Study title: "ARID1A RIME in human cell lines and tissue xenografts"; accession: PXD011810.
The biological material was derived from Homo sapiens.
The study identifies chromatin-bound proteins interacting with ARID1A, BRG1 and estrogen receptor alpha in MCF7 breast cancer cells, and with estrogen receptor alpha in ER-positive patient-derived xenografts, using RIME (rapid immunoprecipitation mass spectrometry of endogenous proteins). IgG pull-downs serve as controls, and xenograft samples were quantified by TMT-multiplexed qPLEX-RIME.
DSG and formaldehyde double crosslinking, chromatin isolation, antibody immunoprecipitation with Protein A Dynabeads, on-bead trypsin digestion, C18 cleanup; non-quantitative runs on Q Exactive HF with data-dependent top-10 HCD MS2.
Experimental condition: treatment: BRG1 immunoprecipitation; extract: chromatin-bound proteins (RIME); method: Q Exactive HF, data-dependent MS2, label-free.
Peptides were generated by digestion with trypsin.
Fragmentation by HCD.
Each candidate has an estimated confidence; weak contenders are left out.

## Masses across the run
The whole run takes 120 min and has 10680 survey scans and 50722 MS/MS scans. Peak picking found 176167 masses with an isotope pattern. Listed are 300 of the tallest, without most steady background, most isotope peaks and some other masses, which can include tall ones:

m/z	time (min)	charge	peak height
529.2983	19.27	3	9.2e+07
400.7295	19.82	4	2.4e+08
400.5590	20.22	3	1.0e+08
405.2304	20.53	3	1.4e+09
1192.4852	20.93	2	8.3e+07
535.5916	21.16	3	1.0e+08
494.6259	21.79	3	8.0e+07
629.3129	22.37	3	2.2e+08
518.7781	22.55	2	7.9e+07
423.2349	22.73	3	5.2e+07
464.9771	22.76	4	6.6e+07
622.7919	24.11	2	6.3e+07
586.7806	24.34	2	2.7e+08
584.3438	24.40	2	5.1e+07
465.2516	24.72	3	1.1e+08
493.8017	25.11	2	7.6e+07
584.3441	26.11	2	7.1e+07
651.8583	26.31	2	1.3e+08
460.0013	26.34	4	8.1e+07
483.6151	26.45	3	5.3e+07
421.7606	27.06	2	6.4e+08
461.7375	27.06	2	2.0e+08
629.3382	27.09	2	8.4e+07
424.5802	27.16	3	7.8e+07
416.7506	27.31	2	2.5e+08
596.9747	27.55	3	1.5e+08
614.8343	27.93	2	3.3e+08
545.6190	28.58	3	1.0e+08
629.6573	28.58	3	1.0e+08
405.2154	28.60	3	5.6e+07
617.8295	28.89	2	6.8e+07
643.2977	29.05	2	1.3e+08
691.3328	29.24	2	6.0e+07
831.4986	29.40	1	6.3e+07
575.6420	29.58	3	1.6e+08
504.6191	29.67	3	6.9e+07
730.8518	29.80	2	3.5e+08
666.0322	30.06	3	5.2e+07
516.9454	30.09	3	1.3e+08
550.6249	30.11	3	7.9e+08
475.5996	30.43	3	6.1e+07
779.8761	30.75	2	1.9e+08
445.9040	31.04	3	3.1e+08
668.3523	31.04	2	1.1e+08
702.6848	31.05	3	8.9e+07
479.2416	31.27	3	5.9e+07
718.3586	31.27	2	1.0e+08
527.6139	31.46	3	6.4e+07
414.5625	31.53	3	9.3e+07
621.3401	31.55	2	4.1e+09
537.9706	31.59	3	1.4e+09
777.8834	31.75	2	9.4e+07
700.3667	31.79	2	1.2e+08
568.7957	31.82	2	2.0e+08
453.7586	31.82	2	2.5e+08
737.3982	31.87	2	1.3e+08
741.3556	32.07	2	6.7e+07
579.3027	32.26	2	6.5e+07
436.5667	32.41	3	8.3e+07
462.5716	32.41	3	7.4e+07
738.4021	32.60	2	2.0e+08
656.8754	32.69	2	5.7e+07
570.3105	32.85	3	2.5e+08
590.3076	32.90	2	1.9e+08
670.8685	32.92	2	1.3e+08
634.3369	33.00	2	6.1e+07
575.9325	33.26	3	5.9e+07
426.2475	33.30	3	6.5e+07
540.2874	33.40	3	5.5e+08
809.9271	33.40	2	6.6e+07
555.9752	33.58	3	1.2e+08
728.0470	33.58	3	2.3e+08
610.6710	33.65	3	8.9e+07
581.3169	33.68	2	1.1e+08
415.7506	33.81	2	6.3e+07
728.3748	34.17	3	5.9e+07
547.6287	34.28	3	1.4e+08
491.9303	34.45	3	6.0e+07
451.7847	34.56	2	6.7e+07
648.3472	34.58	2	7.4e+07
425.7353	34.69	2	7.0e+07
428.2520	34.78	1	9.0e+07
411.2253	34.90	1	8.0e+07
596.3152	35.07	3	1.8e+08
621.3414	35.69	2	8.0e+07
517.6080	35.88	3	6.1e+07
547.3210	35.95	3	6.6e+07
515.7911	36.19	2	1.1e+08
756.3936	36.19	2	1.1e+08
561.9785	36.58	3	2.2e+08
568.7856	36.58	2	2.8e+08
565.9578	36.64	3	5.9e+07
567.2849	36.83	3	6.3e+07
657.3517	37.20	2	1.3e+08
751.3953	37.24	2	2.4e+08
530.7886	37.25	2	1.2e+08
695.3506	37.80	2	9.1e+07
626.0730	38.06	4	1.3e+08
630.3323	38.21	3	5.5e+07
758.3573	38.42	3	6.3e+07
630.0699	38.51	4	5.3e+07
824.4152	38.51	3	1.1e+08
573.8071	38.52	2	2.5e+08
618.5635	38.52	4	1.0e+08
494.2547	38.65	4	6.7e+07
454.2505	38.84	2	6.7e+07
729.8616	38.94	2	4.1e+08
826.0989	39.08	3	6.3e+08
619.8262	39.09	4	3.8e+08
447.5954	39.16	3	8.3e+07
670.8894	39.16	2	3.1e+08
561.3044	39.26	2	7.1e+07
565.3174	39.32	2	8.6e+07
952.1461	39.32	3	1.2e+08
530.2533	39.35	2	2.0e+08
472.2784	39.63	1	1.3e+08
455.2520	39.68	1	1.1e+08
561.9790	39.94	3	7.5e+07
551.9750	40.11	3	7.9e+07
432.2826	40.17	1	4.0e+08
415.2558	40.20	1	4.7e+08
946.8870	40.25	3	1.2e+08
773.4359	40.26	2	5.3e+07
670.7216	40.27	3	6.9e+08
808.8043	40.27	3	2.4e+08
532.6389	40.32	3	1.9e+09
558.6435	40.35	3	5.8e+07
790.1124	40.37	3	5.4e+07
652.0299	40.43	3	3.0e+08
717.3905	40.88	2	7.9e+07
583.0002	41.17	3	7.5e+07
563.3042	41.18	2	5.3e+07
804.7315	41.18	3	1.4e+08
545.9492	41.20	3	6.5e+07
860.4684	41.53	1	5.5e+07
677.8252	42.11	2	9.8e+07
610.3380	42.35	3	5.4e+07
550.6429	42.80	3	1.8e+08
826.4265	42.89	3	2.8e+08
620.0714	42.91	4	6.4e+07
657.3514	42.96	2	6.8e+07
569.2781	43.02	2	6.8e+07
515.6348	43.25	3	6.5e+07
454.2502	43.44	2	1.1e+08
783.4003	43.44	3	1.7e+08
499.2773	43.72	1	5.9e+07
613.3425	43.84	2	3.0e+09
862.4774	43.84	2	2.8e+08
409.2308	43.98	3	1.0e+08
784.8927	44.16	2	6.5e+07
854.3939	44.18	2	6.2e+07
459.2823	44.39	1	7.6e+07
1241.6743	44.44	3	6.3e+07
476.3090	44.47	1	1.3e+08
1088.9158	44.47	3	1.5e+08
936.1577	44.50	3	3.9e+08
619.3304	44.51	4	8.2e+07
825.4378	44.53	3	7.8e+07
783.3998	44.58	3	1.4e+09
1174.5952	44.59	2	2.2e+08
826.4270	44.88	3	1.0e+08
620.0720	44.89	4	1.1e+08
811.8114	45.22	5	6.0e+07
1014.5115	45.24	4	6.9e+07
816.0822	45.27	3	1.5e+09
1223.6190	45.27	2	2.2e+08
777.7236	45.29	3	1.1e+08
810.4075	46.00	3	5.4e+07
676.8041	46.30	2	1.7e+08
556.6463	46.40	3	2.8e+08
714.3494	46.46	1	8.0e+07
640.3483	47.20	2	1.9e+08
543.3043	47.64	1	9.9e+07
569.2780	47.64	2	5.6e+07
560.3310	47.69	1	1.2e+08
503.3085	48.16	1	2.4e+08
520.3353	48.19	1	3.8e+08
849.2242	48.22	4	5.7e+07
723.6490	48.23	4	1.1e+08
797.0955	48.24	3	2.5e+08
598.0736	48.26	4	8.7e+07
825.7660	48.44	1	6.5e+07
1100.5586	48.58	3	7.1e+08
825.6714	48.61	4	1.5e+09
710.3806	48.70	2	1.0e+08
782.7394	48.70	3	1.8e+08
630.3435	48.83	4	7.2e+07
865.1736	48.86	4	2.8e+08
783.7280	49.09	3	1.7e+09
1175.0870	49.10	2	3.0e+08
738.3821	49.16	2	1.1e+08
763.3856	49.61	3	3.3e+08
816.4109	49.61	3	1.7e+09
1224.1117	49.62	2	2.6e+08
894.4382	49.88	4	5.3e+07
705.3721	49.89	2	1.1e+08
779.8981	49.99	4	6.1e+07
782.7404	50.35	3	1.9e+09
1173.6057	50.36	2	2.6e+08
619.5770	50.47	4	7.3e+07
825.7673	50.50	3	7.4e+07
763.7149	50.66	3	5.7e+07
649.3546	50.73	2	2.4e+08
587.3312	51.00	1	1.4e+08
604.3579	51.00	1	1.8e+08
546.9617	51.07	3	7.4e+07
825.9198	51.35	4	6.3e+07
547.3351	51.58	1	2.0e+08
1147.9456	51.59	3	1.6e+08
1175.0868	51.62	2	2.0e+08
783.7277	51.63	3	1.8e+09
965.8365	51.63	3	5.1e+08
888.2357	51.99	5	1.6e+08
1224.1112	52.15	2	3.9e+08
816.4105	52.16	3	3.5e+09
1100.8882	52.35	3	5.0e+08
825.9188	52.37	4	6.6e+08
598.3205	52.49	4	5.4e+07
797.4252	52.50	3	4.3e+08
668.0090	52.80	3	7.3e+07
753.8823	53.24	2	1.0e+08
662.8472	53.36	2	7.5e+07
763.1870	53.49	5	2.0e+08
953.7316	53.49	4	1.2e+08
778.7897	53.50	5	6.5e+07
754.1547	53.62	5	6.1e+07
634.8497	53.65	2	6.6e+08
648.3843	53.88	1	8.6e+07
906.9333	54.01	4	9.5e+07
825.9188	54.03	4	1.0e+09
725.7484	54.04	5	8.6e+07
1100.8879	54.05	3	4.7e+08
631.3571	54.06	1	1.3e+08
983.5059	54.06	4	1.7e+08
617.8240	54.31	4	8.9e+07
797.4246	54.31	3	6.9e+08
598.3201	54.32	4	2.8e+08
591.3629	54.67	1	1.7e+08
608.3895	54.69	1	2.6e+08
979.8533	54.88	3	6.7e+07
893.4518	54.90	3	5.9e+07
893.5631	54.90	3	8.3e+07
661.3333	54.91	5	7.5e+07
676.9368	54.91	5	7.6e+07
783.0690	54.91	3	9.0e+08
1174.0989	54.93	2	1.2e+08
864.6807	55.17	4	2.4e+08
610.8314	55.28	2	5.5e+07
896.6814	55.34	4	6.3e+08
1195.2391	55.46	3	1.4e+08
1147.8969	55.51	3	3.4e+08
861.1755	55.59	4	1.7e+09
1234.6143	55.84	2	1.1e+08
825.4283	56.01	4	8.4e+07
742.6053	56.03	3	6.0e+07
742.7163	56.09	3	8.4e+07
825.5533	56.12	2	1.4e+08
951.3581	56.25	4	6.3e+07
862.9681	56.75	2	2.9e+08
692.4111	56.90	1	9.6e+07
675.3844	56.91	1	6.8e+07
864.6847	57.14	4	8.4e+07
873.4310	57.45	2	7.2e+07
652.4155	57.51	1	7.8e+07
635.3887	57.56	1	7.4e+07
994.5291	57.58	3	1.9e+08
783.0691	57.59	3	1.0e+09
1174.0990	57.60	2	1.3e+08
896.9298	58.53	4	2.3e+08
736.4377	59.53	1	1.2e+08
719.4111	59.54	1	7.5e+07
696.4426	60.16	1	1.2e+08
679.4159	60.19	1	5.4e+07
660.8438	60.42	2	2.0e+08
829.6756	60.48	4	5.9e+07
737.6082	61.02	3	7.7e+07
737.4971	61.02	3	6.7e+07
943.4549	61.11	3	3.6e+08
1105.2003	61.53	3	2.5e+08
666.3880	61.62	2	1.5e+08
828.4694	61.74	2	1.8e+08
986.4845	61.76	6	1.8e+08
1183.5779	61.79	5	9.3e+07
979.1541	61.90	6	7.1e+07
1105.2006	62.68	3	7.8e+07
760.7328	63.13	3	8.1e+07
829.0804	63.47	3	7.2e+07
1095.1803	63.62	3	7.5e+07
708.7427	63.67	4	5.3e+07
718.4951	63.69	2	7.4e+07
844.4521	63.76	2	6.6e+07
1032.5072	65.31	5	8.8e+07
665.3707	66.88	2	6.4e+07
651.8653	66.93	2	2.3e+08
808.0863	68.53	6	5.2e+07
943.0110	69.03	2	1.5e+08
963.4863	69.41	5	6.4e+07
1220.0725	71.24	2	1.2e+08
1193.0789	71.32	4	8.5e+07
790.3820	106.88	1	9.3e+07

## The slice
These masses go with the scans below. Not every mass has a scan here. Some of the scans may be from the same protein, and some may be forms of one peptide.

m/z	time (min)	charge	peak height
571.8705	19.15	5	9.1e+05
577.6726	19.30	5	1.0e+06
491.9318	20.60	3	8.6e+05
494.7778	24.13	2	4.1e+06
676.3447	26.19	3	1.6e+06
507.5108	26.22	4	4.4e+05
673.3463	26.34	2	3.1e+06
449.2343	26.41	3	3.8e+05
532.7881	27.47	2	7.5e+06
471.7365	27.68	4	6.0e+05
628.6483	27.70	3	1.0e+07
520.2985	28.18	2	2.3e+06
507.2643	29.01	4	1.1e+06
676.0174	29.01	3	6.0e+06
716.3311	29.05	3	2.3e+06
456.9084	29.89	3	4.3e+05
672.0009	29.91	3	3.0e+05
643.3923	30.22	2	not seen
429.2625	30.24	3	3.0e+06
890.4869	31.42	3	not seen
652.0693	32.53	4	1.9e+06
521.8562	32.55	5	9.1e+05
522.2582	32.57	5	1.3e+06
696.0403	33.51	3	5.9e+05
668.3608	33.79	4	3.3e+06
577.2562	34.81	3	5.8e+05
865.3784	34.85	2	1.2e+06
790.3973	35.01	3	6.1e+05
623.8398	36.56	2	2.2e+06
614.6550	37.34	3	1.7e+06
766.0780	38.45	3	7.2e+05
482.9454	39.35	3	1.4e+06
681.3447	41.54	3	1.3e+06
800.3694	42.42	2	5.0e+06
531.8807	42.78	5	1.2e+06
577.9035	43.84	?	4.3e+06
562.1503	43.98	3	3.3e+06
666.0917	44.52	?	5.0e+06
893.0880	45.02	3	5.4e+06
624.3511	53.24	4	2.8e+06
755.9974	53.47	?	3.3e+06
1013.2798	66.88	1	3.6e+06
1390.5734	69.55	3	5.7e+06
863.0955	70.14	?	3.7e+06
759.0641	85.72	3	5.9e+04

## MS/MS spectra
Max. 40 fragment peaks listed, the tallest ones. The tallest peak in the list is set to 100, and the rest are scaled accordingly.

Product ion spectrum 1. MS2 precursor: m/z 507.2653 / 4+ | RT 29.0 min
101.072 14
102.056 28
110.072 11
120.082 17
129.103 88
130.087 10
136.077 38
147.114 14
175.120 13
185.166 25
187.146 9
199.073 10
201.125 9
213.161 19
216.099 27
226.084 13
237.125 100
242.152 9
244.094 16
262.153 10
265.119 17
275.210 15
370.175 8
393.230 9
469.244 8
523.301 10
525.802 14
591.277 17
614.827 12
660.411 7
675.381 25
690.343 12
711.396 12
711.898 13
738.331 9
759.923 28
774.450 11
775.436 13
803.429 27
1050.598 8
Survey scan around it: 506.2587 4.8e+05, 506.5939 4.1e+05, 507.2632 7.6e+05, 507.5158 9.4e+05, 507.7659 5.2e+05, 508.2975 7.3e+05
Annotated peaks: 147.11: y1 +K, 275.21: y2 +K, 660.41: y6, 775.44: y7 +D, 1050.60: y9 +FK, 525.80: y9++, 711.40: y13++, 759.92: y14++ +P, 265.12: b2 +TY, 129.10: y1-H2O, 130.09: y1-NH3, 237.13: a2, 370.18: internal-PGSQ, 469.24: internal-PGSQV, 101.07: Q immonium, 102.06: E immonium, 120.08: F immonium, 136.08: Y immonium, 711.90: y13++ isotope
ID: TYNEPGSQVFKDANSIKK
Match probability: 0.90
Protein: Protein polybromo-1 (PBRM1, Q86U86)

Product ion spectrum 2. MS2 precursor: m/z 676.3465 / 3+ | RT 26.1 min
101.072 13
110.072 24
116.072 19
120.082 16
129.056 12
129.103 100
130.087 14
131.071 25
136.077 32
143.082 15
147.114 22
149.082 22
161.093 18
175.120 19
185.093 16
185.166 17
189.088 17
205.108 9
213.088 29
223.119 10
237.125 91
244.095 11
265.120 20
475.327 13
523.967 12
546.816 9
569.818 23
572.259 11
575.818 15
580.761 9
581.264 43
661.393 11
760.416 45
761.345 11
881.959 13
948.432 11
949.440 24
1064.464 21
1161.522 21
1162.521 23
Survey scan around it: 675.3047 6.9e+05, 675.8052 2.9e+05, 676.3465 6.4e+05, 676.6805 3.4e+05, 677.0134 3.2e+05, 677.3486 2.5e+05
Compared with scan 1, the neutral mass is about 0.99 Da heavier. Recurring here: scan 1's b2 and y1. Moved by the same mass, divided by the ion's charge: that scan's y6 to 661.39, y14++ to 760.42.
Annotated peaks: 147.11: y1 +K, 475.33: y4 +SIK, 661.39: y6 +AN[+0.9840], 760.42: y14++, 881.96: y16++ +NE, 265.12: b2 +TY, 129.10: y1-H2O, 130.09: y1-NH3, 237.13: a2, 101.07: Q immonium, 120.08: F immonium, 136.08: Y immonium
ID: TYNEPGSQVFKDAN[+0.9840]SIKK
Match probability: 0.90
Protein: Protein polybromo-1 (PBRM1, Q86U86)

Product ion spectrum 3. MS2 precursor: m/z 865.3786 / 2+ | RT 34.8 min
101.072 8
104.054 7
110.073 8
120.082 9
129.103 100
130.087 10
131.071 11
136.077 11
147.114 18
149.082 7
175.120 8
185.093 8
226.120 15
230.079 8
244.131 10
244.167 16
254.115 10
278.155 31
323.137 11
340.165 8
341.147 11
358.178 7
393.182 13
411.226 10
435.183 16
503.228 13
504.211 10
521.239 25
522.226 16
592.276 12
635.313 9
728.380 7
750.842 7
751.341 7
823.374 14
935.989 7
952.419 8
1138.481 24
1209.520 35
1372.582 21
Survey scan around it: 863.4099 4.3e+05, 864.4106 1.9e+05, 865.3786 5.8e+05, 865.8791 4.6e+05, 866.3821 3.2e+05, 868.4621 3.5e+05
Annotated peaks: 147.11: y1 +K, 278.16: y2 +M, 393.18: y3 +D, 522.23: y4 +E, 635.31: y5 +I, 823.37: y7 +GM, 952.42: y8 +E, 1138.48: y10 +GE, 1209.52: y11 +A, 1372.58: y12 +Y, 750.84: y13++ +K, 230.08: b2 +ND, 358.18: b3 +K, 521.24: b4 +Y, 592.28: b5 +A, 129.10: y1-H2O, 130.09: y1-NH3, 340.17: b3-H2O, 341.15: b3-NH3, 503.23: b4-H2O, 504.21: b4-NH3, 244.13: internal-DK, 104.05: M immonium, 136.08: Y immonium, 751.34: y13++ isotope
ID: NDKYAGEEGMIEDMK
Match probability: 0.99
Protein: Protein polybromo-1 (PBRM1, Q86U86)

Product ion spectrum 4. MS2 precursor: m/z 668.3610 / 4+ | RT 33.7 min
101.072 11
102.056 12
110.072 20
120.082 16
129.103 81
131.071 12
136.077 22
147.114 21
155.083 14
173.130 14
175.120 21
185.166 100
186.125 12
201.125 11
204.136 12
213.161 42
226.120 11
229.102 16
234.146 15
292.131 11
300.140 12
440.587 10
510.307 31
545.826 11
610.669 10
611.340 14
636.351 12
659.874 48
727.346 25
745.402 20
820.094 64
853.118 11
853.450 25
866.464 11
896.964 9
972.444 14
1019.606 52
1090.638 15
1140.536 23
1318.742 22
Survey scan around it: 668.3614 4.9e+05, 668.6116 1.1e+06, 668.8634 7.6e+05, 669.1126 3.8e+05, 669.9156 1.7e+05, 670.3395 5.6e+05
Annotated peaks: 147.11: y1 +K, 234.15: y2 +S, 1019.61: y10, 510.31: y10++, 1090.64: y11 +A, 545.83: y11++, 1318.74: y13 +PM, 659.87: y13++, 866.46: y18++, 820.09: y25+++, 853.12: y26+++ +V, 213.16: b2 +IV, 129.10: y1-H2O, 185.17: a2, 155.08: internal-PG, 173.13: internal-LS-CO, 201.13: internal-LS, 226.12: internal-GPA, 229.10: internal-PM, 300.14: internal-APM, 102.06: E immonium, 853.45: y26+++ isotope
ID: IVAERPGTN[+0.9840]STGPAPMAPPRAPGPLSK
Match probability: 0.55
Alternative assignments: IVAERPGTNSTGPAPMAPPRAPGPLSK isolated at M+1 0.25
The extra dalton could be deamidation or an isotope peak.
Protein: Transcription intermediary factor 1-beta (TRIM28, Q13263)

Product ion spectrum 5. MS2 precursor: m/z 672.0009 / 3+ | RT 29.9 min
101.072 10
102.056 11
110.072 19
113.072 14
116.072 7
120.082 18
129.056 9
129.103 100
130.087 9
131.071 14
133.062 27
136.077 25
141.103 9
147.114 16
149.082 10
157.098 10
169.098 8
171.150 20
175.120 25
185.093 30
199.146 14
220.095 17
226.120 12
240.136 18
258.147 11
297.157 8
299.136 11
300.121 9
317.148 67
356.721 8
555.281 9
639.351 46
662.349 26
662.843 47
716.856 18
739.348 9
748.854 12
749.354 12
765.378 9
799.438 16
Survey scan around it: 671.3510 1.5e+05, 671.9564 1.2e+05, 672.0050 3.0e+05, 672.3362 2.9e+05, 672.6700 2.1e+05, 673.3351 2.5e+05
Annotated peaks: 133.06: y1 +N, 220.10: y2 +S, 317.15: y3 +P, 199.15: b2 +VV, 765.38: b13++, 299.14: y3-H2O, 300.12: y3-NH3, 171.15: a2, 102.06: E immonium
ID: VVEKADSWVEKEEPAPSN
Match probability: 0.90
Protein: Cell cycle and apoptosis regulator protein 2 (CCAR2, Q8N163)

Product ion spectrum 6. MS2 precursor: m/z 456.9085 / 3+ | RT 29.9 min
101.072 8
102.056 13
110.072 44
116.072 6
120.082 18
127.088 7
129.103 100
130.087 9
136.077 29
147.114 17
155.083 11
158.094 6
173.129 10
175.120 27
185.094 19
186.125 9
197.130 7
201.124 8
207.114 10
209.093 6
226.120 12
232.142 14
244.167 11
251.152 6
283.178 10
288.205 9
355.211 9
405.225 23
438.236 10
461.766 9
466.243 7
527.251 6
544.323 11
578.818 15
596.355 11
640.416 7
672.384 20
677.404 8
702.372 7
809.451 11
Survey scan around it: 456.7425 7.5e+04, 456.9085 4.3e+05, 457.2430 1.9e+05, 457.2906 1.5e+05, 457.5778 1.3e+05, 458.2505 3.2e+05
Annotated peaks: 175.12: y1 +R, 288.21: y2 +L, 544.32: y4 +QQ, 672.38: y5 +Q, 405.23: y6++ +H, 461.77: y7++ +L, 578.82: y9++ +SF, 158.09: y1-NH3, 185.09: a2, 101.07: Q immonium, 110.07: H immonium, 120.08: F immonium
ID: DPSFLHQQQLR
Match probability: 0.99
Protein: Isoform 6 of Nuclear factor 1 B-type (NFIB, O00712-6)

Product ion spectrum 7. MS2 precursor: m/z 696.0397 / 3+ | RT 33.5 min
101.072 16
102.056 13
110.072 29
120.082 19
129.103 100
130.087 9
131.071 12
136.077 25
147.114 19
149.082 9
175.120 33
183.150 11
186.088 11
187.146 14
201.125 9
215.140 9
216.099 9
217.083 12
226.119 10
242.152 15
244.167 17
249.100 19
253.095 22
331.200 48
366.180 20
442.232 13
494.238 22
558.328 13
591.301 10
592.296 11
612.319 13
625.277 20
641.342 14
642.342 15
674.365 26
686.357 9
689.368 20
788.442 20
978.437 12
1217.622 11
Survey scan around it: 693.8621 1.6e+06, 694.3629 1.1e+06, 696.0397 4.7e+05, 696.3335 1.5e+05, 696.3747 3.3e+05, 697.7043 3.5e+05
Annotated peaks: 147.11: y1 +K, 331.20: y3 +PS, 558.33: y5 +VQ, 689.37: y6 +M, 788.44: y7 +V, 1217.62: y12, 242.15: b3 +AGL, 129.10: y1-H2O, 130.09: y1-NH3, 442.23: y4-NH3, 591.30: b14-H2O++, 101.07: a2, 216.10: internal-GTG
ID: AGLGTGGQKVN[+0.9840]GASVVMVQPSK
Match probability: 0.90
Protein: Zinc finger protein 687 (ZNF687, Q8N1G0)

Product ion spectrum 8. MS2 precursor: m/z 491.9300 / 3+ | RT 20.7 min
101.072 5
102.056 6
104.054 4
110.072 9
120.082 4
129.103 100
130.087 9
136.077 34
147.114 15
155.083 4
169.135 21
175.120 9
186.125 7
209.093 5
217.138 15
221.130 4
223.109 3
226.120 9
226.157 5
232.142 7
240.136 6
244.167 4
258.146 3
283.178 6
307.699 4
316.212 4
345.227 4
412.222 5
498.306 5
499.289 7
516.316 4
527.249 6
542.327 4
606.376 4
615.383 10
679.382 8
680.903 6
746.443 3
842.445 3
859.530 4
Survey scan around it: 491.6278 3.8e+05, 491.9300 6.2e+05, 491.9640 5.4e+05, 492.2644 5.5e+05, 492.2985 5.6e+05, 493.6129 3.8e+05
Annotated peaks: 147.11: y1 +K, 516.32: y4 +QQI, 679.38: y5 +Y, 842.45: y6 +Y, 129.10: b2++ +KK, 130.09: y1-NH3, 498.31: y4-H2O, 499.29: y4-NH3, 101.07: Q immonium, 136.08: Y immonium
ID: KKYPDYYQQIK
Match probability: 0.90
Protein: Protein polybromo-1 (PBRM1, Q86U86)

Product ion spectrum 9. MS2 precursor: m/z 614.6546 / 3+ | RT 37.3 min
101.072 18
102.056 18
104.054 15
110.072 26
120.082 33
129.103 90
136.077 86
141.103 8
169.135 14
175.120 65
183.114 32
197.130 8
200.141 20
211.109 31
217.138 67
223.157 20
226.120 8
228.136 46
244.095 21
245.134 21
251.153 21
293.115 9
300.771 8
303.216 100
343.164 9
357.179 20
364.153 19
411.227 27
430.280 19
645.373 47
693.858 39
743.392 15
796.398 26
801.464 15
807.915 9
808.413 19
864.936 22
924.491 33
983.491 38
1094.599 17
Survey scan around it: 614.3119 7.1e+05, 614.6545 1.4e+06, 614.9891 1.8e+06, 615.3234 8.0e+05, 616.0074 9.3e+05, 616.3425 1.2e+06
Annotated peaks: 175.12: y1 +R, 303.22: y2 +K, 796.40: y6, 924.49: y7 +K, 1094.60: y9 +AV, 693.86: y11++ +YE, 743.39: y12++ +V, 807.92: y13++ +E, 864.94: y14++ +N, 228.14: b2 +LN, 357.18: b3 +E, 211.11: b2-NH3, 200.14: a2, 244.10: internal-NE, 293.12: internal-YE, 343.16: internal-NEV, 364.15: internal-YEA, 102.06: E immonium, 136.08: Y immonium
ID: LNEVYEAVKNYTDKR
Match probability: 0.99
Protein: Protein polybromo-1 (PBRM1, Q86U86)

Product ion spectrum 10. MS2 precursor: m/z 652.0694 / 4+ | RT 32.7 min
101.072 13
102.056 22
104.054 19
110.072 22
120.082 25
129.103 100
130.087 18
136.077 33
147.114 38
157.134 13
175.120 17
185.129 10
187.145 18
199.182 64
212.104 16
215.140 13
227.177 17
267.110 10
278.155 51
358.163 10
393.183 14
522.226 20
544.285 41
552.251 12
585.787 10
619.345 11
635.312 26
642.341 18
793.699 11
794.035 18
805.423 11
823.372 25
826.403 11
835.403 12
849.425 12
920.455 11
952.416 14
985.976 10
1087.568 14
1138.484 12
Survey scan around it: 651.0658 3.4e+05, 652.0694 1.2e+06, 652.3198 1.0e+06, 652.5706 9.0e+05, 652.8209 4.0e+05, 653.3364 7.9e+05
Against scan 3, the neutral mass is about 875.51 Da heavier. Shared peaks include scan 3's y1, y2, y3, y4, y5, y7, y8 and y10.
Annotated peaks: 147.11: y1 +K, 278.16: y2 +M, 393.18: y3 +D, 522.23: y4 +E, 635.31: y5 +I, 823.37: y7 +GM, 952.42: y8 +E, 1138.48: y10 +GE, 793.70: y20+++, 227.18: b2 +II, 920.46: b16++, 985.98: b17++ +M, 129.10: y1-H2O, 130.09: y1-NH3, 1087.57: b9-H2O, 544.29: b9-H2O++, 199.18: a2, 267.11: internal-EH, 358.16: internal-IED, 102.06: E immonium, 104.05: M immonium, 110.07: H immonium, 136.08: Y immonium, 794.04: y20+++ isotope
ID: IIEHNIRNDKYAGEEGMIEDMK
Match probability: 0.90
Protein: Protein polybromo-1 (PBRM1, Q86U86)

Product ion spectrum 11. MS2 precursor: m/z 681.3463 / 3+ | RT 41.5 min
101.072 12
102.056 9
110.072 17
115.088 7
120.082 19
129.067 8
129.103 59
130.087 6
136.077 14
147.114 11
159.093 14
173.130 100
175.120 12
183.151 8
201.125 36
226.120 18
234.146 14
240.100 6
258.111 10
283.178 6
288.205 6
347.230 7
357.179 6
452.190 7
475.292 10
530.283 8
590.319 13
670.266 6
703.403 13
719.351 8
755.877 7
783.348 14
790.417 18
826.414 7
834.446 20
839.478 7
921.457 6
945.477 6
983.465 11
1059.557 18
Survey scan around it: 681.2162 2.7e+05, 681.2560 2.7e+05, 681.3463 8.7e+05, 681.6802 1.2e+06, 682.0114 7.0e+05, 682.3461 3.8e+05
Annotated peaks: 147.11: y1 +K, 234.15: y2 +S, 347.23: y3 +L, 475.29: y4 +Q, 590.32: y5 +D, 703.40: y6 +L, 834.45: y7 +M, 1059.56: y9 +PQ, 530.28: y9++, 755.88: y13++, 921.46: y16++ +LAM[+15.9949], 201.13: b2 +SI, 983.47: b9, 129.10: y1-H2O, 130.09: y1-NH3, 945.48: y8-NH3, 173.13: a2, 226.12: internal-PQ, 357.18: internal-LDQ, 452.19: internal-HAQD, 101.07: Q immonium, 110.07: H immonium
ID: SILAM[+15.9949]HAQDPQMLDQLSK
Match probability: 0.99
Protein: LIM domain-binding protein 1 (LDB1, Q86U70)

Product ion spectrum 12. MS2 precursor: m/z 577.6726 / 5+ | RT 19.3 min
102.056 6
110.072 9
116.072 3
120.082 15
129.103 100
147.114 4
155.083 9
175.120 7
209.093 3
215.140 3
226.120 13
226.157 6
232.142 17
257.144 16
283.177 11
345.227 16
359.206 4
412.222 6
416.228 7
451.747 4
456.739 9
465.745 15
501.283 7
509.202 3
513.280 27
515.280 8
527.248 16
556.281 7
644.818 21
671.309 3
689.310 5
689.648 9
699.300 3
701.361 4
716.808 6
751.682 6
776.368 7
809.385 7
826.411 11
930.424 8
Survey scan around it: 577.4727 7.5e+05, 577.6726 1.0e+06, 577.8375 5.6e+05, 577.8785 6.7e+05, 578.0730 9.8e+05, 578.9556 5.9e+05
Annotated peaks: 175.12: y1 +R, 359.21: y3 +PS, 416.23: y4 +G, 513.28: y5 +P, 257.14: y5++, 701.36: y7 +ST, 465.75: b9++, 515.28: b10++ +V, 644.82: b13++ +SGD, 930.42: b18++, 456.74: b9-H2O++, 110.07: H immonium, 120.08: F immonium
ID: RRATSPSSSVSGDFDDGHHSVSTPGPSR isolated at M+1
Match probability: 0.90
Protein: Protein polybromo-1 (PBRM1, Q86U86)

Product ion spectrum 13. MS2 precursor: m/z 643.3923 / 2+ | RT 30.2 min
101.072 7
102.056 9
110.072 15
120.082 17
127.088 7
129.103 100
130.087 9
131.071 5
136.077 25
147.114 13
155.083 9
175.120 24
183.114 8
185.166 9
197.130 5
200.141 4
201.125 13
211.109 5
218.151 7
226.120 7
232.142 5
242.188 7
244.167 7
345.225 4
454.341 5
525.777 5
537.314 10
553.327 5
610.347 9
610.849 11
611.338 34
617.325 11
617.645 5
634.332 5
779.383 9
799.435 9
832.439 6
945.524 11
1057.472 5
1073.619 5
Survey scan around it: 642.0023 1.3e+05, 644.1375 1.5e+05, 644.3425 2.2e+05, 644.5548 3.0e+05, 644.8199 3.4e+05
Annotated peaks: 147.11: y1 +K, 218.15: y2 +A, 832.44: y7, 945.52: y8 +L, 1073.62: y9 +K, 537.31: y9++, 454.34: b4, 129.10: y1-H2O, 130.09: y1-NH3, 200.14: y2-H2O, 201.13: y2-NH3, 185.17: a2, 101.07: Q immonium
ID: VLKLQQVMQAK
Match probability: 0.99
Protein: Protein polybromo-1 (PBRM1, Q86U86)

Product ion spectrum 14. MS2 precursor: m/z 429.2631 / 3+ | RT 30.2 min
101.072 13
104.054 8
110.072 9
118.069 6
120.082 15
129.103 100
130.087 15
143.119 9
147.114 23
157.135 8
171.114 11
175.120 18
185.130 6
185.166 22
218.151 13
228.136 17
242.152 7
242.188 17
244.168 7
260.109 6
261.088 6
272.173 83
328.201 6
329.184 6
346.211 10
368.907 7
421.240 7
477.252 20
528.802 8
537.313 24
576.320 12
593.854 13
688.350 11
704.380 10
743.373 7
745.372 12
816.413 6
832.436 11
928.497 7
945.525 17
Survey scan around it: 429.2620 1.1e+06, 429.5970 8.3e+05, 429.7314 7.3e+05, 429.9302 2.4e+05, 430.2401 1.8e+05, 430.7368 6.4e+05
The same neutral mass as scan 13, in a different charge state and at about the same time. Recurring here: scan 13's y1, y2, y7, y8 and y9++.
Annotated peaks: 147.11: y1 +K, 218.15: y2 +A, 346.21: y3 +Q, 477.25: y4 +M, 576.32: y5 +V, 704.38: y6 +Q, 832.44: y7 +Q, 945.53: y8 +L, 537.31: y9++ +K, 593.85: y10++ +L, 129.10: y1-H2O, 130.09: y1-NH3, 328.20: y3-H2O, 329.18: y3-NH3, 928.50: y8-NH3, 528.80: y9-NH3++, 185.17: a2, 101.07: Q immonium, 104.05: M immonium
ID: VLKLQQVMQAK
Match probability: 0.99
Protein: Protein polybromo-1 (PBRM1, Q86U86)

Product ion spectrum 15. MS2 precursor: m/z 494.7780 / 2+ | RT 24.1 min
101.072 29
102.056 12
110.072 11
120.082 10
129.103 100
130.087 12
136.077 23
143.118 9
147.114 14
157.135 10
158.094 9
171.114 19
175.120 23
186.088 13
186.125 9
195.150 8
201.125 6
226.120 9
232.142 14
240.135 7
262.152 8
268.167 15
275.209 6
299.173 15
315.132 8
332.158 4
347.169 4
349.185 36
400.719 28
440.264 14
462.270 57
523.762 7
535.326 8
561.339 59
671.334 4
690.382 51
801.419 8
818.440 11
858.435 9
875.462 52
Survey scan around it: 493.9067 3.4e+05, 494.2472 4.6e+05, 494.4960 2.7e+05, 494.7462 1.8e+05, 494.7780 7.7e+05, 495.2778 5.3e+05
Annotated peaks: 175.12: y1 +R, 262.15: y2 +S, 349.19: y3 +S, 462.27: y4 +L, 561.34: y5 +V, 690.38: y6 +E, 818.44: y7 +Q, 875.46: y8 +G, 171.11: b2 +LG, 299.17: b3 +Q, 158.09: y1-NH3, 332.16: y3-NH3, 801.42: y7-NH3, 400.72: y7-H2O++, 858.44: y8-NH3, 143.12: a2, 186.09: internal-GQ, 201.13: internal-LS, 315.13: internal-GQE, 101.07: Q immonium, 102.06: E immonium
ID: LGQEVLSSR
Match probability: 0.99
Protein: LIM homeobox transcription factor 1-beta (LMX1B, O60663)

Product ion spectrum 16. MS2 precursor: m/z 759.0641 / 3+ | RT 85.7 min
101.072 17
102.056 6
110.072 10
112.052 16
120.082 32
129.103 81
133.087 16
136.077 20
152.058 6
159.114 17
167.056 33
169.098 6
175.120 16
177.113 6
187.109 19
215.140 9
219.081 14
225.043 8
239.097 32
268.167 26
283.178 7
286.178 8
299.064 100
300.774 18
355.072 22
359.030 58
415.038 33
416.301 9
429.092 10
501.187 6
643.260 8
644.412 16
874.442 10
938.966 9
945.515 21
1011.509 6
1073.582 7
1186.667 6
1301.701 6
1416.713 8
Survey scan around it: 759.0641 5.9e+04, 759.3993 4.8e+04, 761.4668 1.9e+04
Annotated peaks: 175.12: y1 +R, 416.30: y3 +KI, 644.41: y5 +ID, 945.52: y7 +WD, 1073.58: y8 +Q, 1186.67: y9 +L, 1301.70: y10 +D, 1416.71: y11 +D, 874.44: y14++ +SMI, 938.97: y15++ +E, 187.11: b2 +VS, 286.18: b3 +V, 169.10: b2-H2O, 268.17: b3-H2O, 159.11: a2, 101.07: Q immonium, 102.06: E immonium
ID: VSVLESMIDDLQWDIDKIR
Match probability: 0.99
Protein: E3 ubiquitin-protein ligase BRE1A (RNF20, Q5VTR2)

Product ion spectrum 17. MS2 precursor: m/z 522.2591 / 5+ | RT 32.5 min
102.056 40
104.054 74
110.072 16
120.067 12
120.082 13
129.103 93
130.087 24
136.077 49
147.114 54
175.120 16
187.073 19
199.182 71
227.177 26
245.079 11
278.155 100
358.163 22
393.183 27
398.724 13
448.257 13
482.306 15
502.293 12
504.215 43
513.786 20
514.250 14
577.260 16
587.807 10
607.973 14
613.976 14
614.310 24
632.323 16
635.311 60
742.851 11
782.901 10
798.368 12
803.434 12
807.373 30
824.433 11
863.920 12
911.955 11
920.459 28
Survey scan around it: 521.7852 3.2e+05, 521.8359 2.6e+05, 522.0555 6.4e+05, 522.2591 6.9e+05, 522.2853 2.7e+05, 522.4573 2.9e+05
Annotated peaks: 147.11: y1 +K, 278.16: y2 +M, 393.18: y3 +D, 635.31: y5 +IE, 577.26: y15+++, 227.18: b2 +II, 920.46: b16++, 613.98: b16+++, 129.10: y1-H2O, 130.09: y1-NH3, 504.22: y4-H2O, 911.96: b16-NH3++, 199.18: a2, 187.07: internal-GE, 245.08: internal-ED, 358.16: internal-IED, 102.06: E immonium, 104.05: M immonium, 110.07: H immonium, 136.08: Y immonium, 614.31: b16+++ isotope
ID: IIEHNIRNDKYAGEEGMIEDMK isolated at M+2
Match probability: 0.90
Protein: Protein polybromo-1 (PBRM1, Q86U86)

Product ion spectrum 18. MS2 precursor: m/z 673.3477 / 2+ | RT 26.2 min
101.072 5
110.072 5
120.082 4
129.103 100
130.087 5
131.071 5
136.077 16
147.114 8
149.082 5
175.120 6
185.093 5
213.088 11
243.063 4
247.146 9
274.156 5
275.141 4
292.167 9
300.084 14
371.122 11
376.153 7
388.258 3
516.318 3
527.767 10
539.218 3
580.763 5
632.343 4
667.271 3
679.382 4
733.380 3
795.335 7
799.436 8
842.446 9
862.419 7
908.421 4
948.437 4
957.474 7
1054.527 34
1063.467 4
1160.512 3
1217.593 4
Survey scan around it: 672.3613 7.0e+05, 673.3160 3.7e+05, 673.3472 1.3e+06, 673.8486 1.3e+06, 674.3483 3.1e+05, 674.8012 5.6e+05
Compared with scan 8, this peptide measures about 128.09 Da lighter. Shared peaks include scan 8's y1, y4, y5 and y6.
Annotated peaks: 147.11: y1 +K, 388.26: y3 +QI, 516.32: y4 +Q, 679.38: y5 +Y, 842.45: y6 +Y, 957.47: y7 +D, 1054.53: y8 +P, 527.77: y8++, 1217.59: y9 +Y, 292.17: b2 +KY, 129.10: y1-H2O, 130.09: y1-NH3, 274.16: b2-H2O, 275.14: b2-NH3, 376.15: internal-YPD, 539.22: internal-YPDY, 795.34: internal-PDYYQQ, 101.07: Q immonium, 136.08: Y immonium
ID: KYPDYYQQIK
Match probability: 0.99
Protein: Protein polybromo-1 (PBRM1, Q86U86)

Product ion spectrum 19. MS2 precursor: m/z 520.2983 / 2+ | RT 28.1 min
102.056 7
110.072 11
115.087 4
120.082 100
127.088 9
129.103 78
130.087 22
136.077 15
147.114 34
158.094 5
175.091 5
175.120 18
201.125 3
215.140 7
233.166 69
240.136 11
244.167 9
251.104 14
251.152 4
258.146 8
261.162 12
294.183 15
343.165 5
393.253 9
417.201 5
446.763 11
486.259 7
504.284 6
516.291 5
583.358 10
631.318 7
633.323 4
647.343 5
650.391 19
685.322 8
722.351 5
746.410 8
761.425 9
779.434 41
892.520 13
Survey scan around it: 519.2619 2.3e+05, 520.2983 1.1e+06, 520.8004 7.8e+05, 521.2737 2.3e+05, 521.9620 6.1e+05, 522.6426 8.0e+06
Annotated peaks: 147.11: y1 +K, 294.18: y2 +F, 393.25: y3 +V, 650.39: y5 +KE, 779.43: y6 +E, 892.52: y7 +L, 446.76: y7++, 261.16: b2 +FL, 647.34: b5 +EKE, 746.41: b6 +V, 129.10: y1-H2O, 130.09: y1-NH3, 504.28: y4-H2O, 761.43: y6-H2O, 233.17: a2, 240.14: internal-EK-H2O, 258.15: internal-EK, 486.26: internal-EKEV, 102.06: E immonium, 120.08: F immonium
ID: FLEKEVFK
Match probability: 0.99
Protein: Protein polybromo-1 (PBRM1, Q86U86)

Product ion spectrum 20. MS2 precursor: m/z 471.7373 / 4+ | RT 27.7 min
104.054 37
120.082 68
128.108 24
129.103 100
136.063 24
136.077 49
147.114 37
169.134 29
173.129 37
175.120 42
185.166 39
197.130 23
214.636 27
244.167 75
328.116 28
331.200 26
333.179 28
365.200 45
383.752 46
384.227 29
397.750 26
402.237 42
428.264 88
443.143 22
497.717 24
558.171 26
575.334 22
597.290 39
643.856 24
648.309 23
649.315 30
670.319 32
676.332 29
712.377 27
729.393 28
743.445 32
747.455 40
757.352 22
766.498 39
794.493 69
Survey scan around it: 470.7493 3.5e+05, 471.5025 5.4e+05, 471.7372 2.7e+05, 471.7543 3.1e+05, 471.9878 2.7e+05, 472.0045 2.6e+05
Annotated peaks: 147.11: y1 +K, 244.17: y2 +P, 331.20: y3 +S, 402.24: y4 +A, 648.31: y6 +DM, 794.49: b7, 397.75: b7++, 676.33: b12++, 129.10: y1-H2O, 384.23: y4-H2O, 766.50: a7, 328.12: internal-PDD, 443.14: internal-PDDD, 558.17: internal-PDDDD, 104.05: M immonium
ID: RKELGPLPDDDDMASPK
Match probability: 0.90
Protein: Protein polybromo-1 (PBRM1, Q86U86)

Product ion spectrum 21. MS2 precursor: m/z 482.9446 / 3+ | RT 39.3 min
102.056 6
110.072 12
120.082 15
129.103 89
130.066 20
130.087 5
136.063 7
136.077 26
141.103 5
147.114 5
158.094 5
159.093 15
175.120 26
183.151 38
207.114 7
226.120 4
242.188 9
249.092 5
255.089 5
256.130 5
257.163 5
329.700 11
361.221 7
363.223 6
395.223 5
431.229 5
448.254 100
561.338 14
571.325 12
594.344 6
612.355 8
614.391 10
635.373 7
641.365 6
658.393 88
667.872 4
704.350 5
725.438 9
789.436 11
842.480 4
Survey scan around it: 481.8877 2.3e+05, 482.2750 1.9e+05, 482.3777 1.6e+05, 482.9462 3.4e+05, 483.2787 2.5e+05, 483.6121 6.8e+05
Annotated peaks: 175.12: y1 +R, 361.22: y3 +SV, 448.25: y4 +S, 561.34: y5 +I, 658.39: y6 +P, 329.70: y6++, 242.19: b2 +IK, 789.44: b6, 395.22: b6++, 158.09: y1-NH3, 257.16: y2-NH3, 431.23: y4-NH3, 641.37: y6-NH3, 842.48: y8-CH4SO, 725.44: b6-CH4SO, 249.09: internal-TM[+15.9949], 159.09: W immonium
ID: IKLWTM[+15.9949]PISSVR
Match probability: 0.98
Protein: Protein polybromo-1 (PBRM1, Q86U86)

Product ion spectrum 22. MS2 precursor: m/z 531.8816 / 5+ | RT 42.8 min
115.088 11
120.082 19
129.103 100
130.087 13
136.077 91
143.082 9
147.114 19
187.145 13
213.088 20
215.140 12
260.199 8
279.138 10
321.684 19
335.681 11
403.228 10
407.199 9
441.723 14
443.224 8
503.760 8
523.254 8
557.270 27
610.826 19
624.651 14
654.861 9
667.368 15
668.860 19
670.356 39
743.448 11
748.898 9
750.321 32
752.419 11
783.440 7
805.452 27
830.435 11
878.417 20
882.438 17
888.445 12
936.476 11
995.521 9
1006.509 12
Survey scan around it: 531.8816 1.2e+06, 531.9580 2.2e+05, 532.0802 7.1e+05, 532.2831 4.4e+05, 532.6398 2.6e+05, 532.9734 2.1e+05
Annotated peaks: 147.11: y1 +K, 407.20: y3 +ME, 750.32: y6 +PMD, 878.42: y7 +K, 1006.51: y8 +K, 503.76: y8++, 610.83: y10++ +TI, 667.37: y11++ +L, 748.90: y12++ +Y, 830.44: y13++ +Y, 936.48: y15++ +PD, 624.65: y15+++, 670.36: b6, 335.68: b6++, 783.44: b7 +L, 995.52: b9 +PD, 129.10: y1-H2O, 130.09: y1-NH3, 187.15: internal-LT-CO, 213.09: internal-PD, 215.14: internal-LT, 557.27: internal-PSRSE, 136.08: Y immonium
ID: LPSRSELPDYYLTIKKPMDMEK isolated at M+1
Match probability: 0.99
Protein: Protein polybromo-1 (PBRM1, Q86U86)

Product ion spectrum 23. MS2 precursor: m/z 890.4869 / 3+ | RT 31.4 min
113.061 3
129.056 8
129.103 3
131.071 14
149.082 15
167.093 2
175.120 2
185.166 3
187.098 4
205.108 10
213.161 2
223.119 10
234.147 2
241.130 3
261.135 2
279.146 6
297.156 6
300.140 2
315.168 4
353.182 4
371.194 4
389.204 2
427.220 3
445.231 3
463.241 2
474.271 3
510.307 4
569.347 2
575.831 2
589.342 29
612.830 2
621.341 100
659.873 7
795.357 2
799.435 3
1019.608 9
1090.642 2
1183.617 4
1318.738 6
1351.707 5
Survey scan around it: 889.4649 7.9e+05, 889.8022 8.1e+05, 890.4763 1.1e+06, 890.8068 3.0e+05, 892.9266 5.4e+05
Annotated peaks: 234.15: y2 +SK, 1019.61: y10, 510.31: y10++, 1090.64: y11 +A, 1318.74: y13 +PM, 659.87: y13++, 213.16: b2 +IV, 569.35: b5 +AER, 1183.62: b12, 1351.71: b14 +PA, 129.10: y1-H2O, 185.17: a2
ID: IVAERPGTNSTGPAPMAPPRAPGPLSK
Match probability: 0.90
Protein: Transcription intermediary factor 1-beta (TRIM28, Q13263)

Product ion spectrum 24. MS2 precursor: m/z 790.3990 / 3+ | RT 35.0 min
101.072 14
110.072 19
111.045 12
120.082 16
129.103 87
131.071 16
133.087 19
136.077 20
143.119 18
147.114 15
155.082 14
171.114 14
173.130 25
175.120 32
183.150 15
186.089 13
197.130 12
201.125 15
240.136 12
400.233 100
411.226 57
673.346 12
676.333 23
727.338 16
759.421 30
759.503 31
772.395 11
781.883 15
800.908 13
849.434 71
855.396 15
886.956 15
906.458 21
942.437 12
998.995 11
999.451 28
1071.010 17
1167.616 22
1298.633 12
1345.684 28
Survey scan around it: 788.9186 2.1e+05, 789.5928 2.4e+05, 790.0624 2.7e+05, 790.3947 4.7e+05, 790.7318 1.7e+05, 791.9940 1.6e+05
Annotated peaks: 175.12: y1 +R, 400.23: y3 +PQ, 772.40: y6 +KED, 1345.68: y11, 673.35: y11++, 800.91: y14++ +PGT, 849.43: y15++ +P, 906.46: y17++ +GG, 999.00: y20++ +GGA, 171.11: b2 +GL, 143.12: a2, 186.09: internal-GGA, 101.07: Q immonium, 136.08: Y immonium
ID: GLGGSGGAGGPPGTPYELAKEDPQR isolated at M+1
Match probability: 0.90
Protein: Proline-rich protein 12 (PRR12, Q9ULL5)

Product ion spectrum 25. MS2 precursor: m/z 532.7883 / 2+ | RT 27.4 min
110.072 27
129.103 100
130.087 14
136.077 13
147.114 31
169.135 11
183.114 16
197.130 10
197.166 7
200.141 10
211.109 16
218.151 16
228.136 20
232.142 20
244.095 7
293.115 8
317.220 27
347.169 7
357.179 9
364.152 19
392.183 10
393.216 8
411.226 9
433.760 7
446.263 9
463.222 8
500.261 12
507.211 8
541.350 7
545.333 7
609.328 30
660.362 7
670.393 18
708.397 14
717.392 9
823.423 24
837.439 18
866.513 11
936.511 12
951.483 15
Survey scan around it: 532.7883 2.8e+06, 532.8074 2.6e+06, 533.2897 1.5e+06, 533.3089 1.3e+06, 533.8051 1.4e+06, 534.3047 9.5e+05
Compared with scan 9, this peptide measures about 777.38 Da lighter. Recurring here: that scan's b2 and b3. Shifted by that mass: that scan's y7 to 147.11 (y1 here), y9 to 317.22 (y3 here).
Annotated peaks: 147.11: y1 +K, 317.22: y3 +AV, 446.26: y4 +E, 609.33: y5 +Y, 708.40: y6 +V, 837.44: y7 +E, 951.48: y8 +N, 228.14: b2 +LN, 357.18: b3 +E, 129.10: y1-H2O, 130.09: y1-NH3, 211.11: b2-NH3, 200.14: a2, 364.15: internal-YEA, 392.18: internal-EVY, 463.22: internal-VYEA, 136.08: Y immonium
ID: LNEVYEAVK
Match probability: 0.98
Protein: Protein polybromo-1 (PBRM1, Q86U86)

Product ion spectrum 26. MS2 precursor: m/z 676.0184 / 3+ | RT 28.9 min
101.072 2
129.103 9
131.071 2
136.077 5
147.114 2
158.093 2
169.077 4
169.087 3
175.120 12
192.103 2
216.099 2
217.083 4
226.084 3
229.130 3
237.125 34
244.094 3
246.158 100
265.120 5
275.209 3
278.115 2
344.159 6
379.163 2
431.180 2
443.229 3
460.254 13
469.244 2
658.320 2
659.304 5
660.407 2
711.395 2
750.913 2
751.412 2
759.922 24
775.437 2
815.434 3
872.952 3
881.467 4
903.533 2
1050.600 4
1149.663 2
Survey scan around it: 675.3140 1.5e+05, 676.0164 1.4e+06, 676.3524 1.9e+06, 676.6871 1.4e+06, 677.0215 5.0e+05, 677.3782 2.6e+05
The same neutral mass as scan 1, at another charge and at about the same time. Recurring here: scan 1's b2, y1, y2, y6, y7, y9, y13++ and y14++.
Annotated peaks: 147.11: y1 +K, 275.21: y2 +K, 660.41: y6, 775.44: y7 +D, 903.53: y8 +K, 1050.60: y9 +F, 1149.66: y10 +V, 711.40: y13++ +GSQ, 759.92: y14++ +P, 881.47: y16++ +NE, 265.12: b2 +TY, 379.16: b3 +N, 129.10: y1-H2O, 750.91: y14-H2O++, 751.41: y14-NH3++, 815.43: y15-H2O++, 872.95: y16-NH3++, 237.13: a2, 469.24: internal-PGSQV, 101.07: Q immonium, 136.08: Y immonium
ID: TYNEPGSQVFKDANSIKK
Match probability: 0.99
Protein: Protein polybromo-1 (PBRM1, Q86U86)

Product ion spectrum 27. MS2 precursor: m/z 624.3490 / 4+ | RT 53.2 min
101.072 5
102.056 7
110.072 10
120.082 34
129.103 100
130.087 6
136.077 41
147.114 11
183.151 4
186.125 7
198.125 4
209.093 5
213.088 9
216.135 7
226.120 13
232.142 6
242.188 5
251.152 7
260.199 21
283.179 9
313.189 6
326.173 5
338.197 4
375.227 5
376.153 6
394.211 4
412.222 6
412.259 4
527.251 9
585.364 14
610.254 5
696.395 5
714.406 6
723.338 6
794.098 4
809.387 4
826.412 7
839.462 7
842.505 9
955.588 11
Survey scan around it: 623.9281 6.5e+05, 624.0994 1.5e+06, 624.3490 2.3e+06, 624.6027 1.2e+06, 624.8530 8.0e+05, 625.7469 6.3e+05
Annotated peaks: 147.11: y1 +K, 260.20: y2 +L, 375.23: y3 +D, 585.36: y5 +PI, 714.41: y6 +E, 842.51: y7 +K, 955.59: y8 +I, 839.46: y14++, 794.10: y20+++, 129.10: y1-H2O, 130.09: y1-NH3, 242.19: y2-H2O, 696.40: y6-H2O, 183.15: a2, 313.19: internal-PSK, 326.17: internal-PID, 376.15: internal-YPD, 412.26: internal-PSKV, 610.25: internal-PDYYA, 723.34: internal-PDYYAI, 101.07: Q immonium, 102.06: E immonium, 136.08: Y immonium
ID: LPSKVQYPDYYAIIKEPIDLK isolated at M+1
Match probability: 0.85
Alternative assignments: LPSKVQ[+0.9840]YPDYYAIIKEPIDLK 0.05
The extra dalton could be deamidation or an isotope peak.
Protein: Protein polybromo-1 (PBRM1, Q86U86)

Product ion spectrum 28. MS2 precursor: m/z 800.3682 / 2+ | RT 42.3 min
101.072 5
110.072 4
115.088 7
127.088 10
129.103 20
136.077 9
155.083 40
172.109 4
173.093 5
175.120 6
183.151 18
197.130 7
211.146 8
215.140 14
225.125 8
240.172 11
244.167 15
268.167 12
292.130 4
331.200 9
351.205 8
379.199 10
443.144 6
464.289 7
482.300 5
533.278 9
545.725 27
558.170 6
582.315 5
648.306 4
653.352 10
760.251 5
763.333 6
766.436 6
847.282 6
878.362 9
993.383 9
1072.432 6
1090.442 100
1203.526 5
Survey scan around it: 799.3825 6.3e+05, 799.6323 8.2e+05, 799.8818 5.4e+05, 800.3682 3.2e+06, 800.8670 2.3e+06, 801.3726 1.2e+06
Compared with scan 20, this peptide measures about 284.20 Da lighter. Recurring here: that scan's y2, y3 and y6.
Annotated peaks: 244.17: y2 +PK, 331.20: y3 +S, 533.28: y5 +MA, 648.31: y6 +D, 763.33: y7 +D, 878.36: y8 +D, 993.38: y9 +D, 1090.44: y10 +P, 545.73: y10++, 1203.53: y11 +L, 129.10: y1-H2O, 1072.43: y10-H2O, 225.13: b2-H2O, 379.20: b4-H2O, 215.14: a2, 127.09: internal-GP-CO, 155.08: internal-GP, 183.15: internal-PL-CO, 211.15: internal-PL, 268.17: internal-LGP, 443.14: internal-PDDD, 558.17: internal-PDDDD
ID: ELGPLPDDDDMASPK
Match probability: 0.99
Protein: Protein polybromo-1 (PBRM1, Q86U86)

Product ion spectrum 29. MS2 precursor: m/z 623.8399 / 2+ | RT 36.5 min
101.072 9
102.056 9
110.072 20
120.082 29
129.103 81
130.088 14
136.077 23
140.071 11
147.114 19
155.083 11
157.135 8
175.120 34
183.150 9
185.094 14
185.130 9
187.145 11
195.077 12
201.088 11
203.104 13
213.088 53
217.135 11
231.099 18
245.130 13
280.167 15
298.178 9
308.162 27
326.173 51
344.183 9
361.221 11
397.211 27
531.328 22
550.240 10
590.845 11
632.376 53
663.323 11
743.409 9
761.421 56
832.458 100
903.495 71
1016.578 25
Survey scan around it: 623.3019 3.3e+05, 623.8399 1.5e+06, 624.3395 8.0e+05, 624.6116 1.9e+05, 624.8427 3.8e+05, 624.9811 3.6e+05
Annotated peaks: 175.12: y1 +R, 361.22: y3 +SV, 531.33: y5 +GL, 632.38: y6 +T, 761.42: y7 +E, 832.46: y8 +A, 903.50: y9 +A, 1016.58: y10 +L, 231.10: b2 +ET, 344.18: b3 +L, 743.41: y7-H2O, 213.09: b2-H2O, 326.17: b3-H2O, 397.21: b4-H2O, 102.06: a1, 203.10: a2, 157.14: internal-LA-CO, 185.13: internal-LA, 201.09: internal-AE
ID: ETLAAETGLSVR
Match probability: 0.99
Protein: LIM homeobox transcription factor 1-beta (LMX1B, O60663) (or a close relative)

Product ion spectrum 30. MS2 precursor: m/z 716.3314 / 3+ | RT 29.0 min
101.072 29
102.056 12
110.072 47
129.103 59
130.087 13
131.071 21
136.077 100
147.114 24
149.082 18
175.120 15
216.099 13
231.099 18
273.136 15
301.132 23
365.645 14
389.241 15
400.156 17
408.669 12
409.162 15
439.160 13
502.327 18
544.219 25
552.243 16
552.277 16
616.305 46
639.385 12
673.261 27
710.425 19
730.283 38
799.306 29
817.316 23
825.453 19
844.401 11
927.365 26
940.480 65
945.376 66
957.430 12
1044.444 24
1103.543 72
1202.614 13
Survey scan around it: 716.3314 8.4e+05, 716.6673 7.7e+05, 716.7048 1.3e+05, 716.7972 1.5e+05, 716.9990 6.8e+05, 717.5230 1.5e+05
Annotated peaks: 147.11: y1 +K, 389.24: y3 +LE, 502.33: y4 +I, 639.39: y5 +H, 710.43: y6 +A, 825.45: y7 +D, 940.48: y8 +N[+0.9840], 1103.54: y9 +Y, 552.28: y9++, 1202.61: y10 +V, 301.13: b2 +HY, 544.22: b4 +NE, 673.26: b5 +E, 730.28: b6 +G, 365.65: b6++, 817.32: b7 +S, 409.16: b7++, 945.38: b8 +Q, 1044.44: b9 +V, 129.10: y1-H2O, 130.09: y1-NH3, 799.31: b7-H2O, 400.16: b7-H2O++, 927.37: b8-H2O, 273.14: a2, 216.10: internal-SQ, 439.16: internal-N[+0.9840]DAH, 101.07: Q immonium, 102.06: E immonium, 110.07: H immonium, 136.08: Y immonium
ID: HYNEEGSQVYN[+0.9840]DAHILEK
Match probability: 0.99
Protein: Protein polybromo-1 (PBRM1, Q86U86)

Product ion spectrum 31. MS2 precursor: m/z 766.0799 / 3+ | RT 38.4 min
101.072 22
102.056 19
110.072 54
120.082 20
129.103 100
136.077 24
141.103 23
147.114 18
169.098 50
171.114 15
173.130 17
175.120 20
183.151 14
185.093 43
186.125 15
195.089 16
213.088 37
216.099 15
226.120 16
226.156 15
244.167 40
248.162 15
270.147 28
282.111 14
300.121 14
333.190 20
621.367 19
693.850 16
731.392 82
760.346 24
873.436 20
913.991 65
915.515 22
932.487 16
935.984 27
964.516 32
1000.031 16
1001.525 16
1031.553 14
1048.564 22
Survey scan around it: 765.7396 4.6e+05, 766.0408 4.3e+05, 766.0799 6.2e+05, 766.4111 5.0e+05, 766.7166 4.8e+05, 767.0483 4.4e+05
Annotated peaks: 175.12: y1 +R, 333.19: y3 +GT, 932.49: y9, 1031.55: y10 +V, 913.99: y18++, 964.52: y19++ +T, 1000.03: y20++ +A, 1048.56: y21++ +P, 216.10: y4-NH3++, 173.13: a2, 270.15: internal-PAT, 101.07: Q immonium, 102.06: E immonium
ID: LSPATPTSEGPKVVSVQLGDGTR
Match probability: 0.90
Protein: Zinc finger protein 687 (ZNF687, Q8N1G0)

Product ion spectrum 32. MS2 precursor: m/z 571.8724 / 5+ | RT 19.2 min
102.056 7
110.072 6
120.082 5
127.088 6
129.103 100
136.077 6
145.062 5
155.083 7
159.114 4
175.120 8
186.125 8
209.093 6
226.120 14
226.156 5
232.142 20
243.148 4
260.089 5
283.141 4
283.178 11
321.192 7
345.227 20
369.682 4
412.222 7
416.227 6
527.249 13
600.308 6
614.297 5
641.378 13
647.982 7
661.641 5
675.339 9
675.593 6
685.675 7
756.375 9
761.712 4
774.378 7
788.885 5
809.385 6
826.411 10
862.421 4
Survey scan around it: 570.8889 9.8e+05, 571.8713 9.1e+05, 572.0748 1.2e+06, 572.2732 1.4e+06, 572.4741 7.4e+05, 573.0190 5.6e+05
Annotated peaks: 641.38: y6, 321.19: y6++, 788.89: y15++, 862.42: y16++ +F, 661.64: y19+++ +SGD, 416.23: b4, 600.31: b6 +PS, 774.38: b8 +SS, 129.10: y1-H2O, 756.38: b8-H2O, 110.07: H immonium, 120.08: F immonium
ID: RATSPSSSVSGDFDDGHHSVSTPGPSRK
Match probability: 0.90
Protein: Protein polybromo-1 (PBRM1, Q86U86)

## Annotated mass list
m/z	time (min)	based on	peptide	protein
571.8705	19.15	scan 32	RATSPSSSVSGDFDDGHHSVSTPGPSRK	PBRM1
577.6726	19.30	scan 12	RRATSPSSSVSGDFDDGHHSVSTPGPSR isolated at M+1	PBRM1
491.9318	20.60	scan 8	KKYPDYYQQIK	PBRM1
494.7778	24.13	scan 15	LGQEVLSSR	LMX1B
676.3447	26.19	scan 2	TYNEPGSQVFKDAN[+0.9840]SIKK	PBRM1
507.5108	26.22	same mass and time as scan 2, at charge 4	TYNEPGSQVFKDAN[+0.9840]SIKK	PBRM1
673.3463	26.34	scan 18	KYPDYYQQIK	PBRM1
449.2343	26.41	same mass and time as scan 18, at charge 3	KYPDYYQQIK	PBRM1
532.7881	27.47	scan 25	LNEVYEAVK	PBRM1
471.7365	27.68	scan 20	RKELGPLPDDDDMASPK	PBRM1
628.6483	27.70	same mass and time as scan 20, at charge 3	RKELGPLPDDDDMASPK	PBRM1
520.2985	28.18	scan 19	FLEKEVFK	PBRM1
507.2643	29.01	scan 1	TYNEPGSQVFKDANSIKK	PBRM1
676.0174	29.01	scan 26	TYNEPGSQVFKDANSIKK	PBRM1
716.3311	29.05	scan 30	HYNEEGSQVYN[+0.9840]DAHILEK	PBRM1
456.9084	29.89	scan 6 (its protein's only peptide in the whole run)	DPSFLHQQQLR	NFIB (rests on one peptide)
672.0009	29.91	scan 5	VVEKADSWVEKEEPAPSN	CCAR2
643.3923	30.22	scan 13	VLKLQQVMQAK	PBRM1
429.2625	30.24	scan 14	VLKLQQVMQAK	PBRM1
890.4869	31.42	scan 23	IVAERPGTNSTGPAPMAPPRAPGPLSK	TRIM28
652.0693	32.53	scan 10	IIEHNIRNDKYAGEEGMIEDMK	PBRM1
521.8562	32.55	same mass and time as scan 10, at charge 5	IIEHNIRNDKYAGEEGMIEDMK	PBRM1
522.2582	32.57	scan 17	IIEHNIRNDKYAGEEGMIEDMK isolated at M+2	PBRM1
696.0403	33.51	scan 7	AGLGTGGQKVN[+0.9840]GASVVMVQPSK	ZNF687
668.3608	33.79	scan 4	IVAERPGTN[+0.9840]STGPAPMAPPRAPGPLSK (uncertain)	TRIM28
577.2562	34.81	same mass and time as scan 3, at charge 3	NDKYAGEEGMIEDMK	PBRM1
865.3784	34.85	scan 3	NDKYAGEEGMIEDMK	PBRM1
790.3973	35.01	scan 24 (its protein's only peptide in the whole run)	GLGGSGGAGGPPGTPYELAKEDPQR isolated at M+1	PRR12 (rests on one peptide)
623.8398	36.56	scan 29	ETLAAETGLSVR	LMX1B (or a close relative)
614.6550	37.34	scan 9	LNEVYEAVKNYTDKR	PBRM1
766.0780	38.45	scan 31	LSPATPTSEGPKVVSVQLGDGTR	ZNF687
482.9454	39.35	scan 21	IKLWTM[+15.9949]PISSVR	PBRM1
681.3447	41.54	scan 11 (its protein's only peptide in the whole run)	SILAM[+15.9949]HAQDPQMLDQLSK	LDB1 (rests on one peptide)
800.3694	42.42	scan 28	ELGPLPDDDDMASPK	PBRM1
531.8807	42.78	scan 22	LPSRSELPDYYLTIKKPMDMEK isolated at M+1	PBRM1
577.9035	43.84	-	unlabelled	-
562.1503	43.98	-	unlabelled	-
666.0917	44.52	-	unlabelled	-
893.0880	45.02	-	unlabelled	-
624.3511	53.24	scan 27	LPSKVQYPDYYAIIKEPIDLK isolated at M+1	PBRM1
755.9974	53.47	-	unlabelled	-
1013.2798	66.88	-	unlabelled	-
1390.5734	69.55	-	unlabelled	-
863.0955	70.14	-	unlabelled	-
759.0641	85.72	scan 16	VSVLESMIDDLQWDIDKIR	RNF20

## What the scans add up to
- Scans 1, 2, 3, 8, 9, 10, 12, 13, 14, 17, 18, 19, 20, 21, 22, 25, 26, 27, 28, 30 and 32: 17 peptides of Protein polybromo-1 (PBRM1, Q86U86). These scans cover residues 6-34, 211-231, 261-278, 415-425, 473-483, 570-591, 599-616, 622-638, 662-676, 687-708, 1012-1019 and 1073-1084 of its 1689 residues.
- Scans 7 and 31: 2 peptides of Zinc finger protein 687 (ZNF687, Q8N1G0). These scans cover residues 373-395 and 456-477 of its 1237 residues.
- Scans 15 and 29: 2 peptides of LIM homeobox transcription factor 1-beta (LMX1B, O60663). These scans cover residues 250-261 and 293-301 of its 402 residues. 1 of the peptides could also come from a close relative.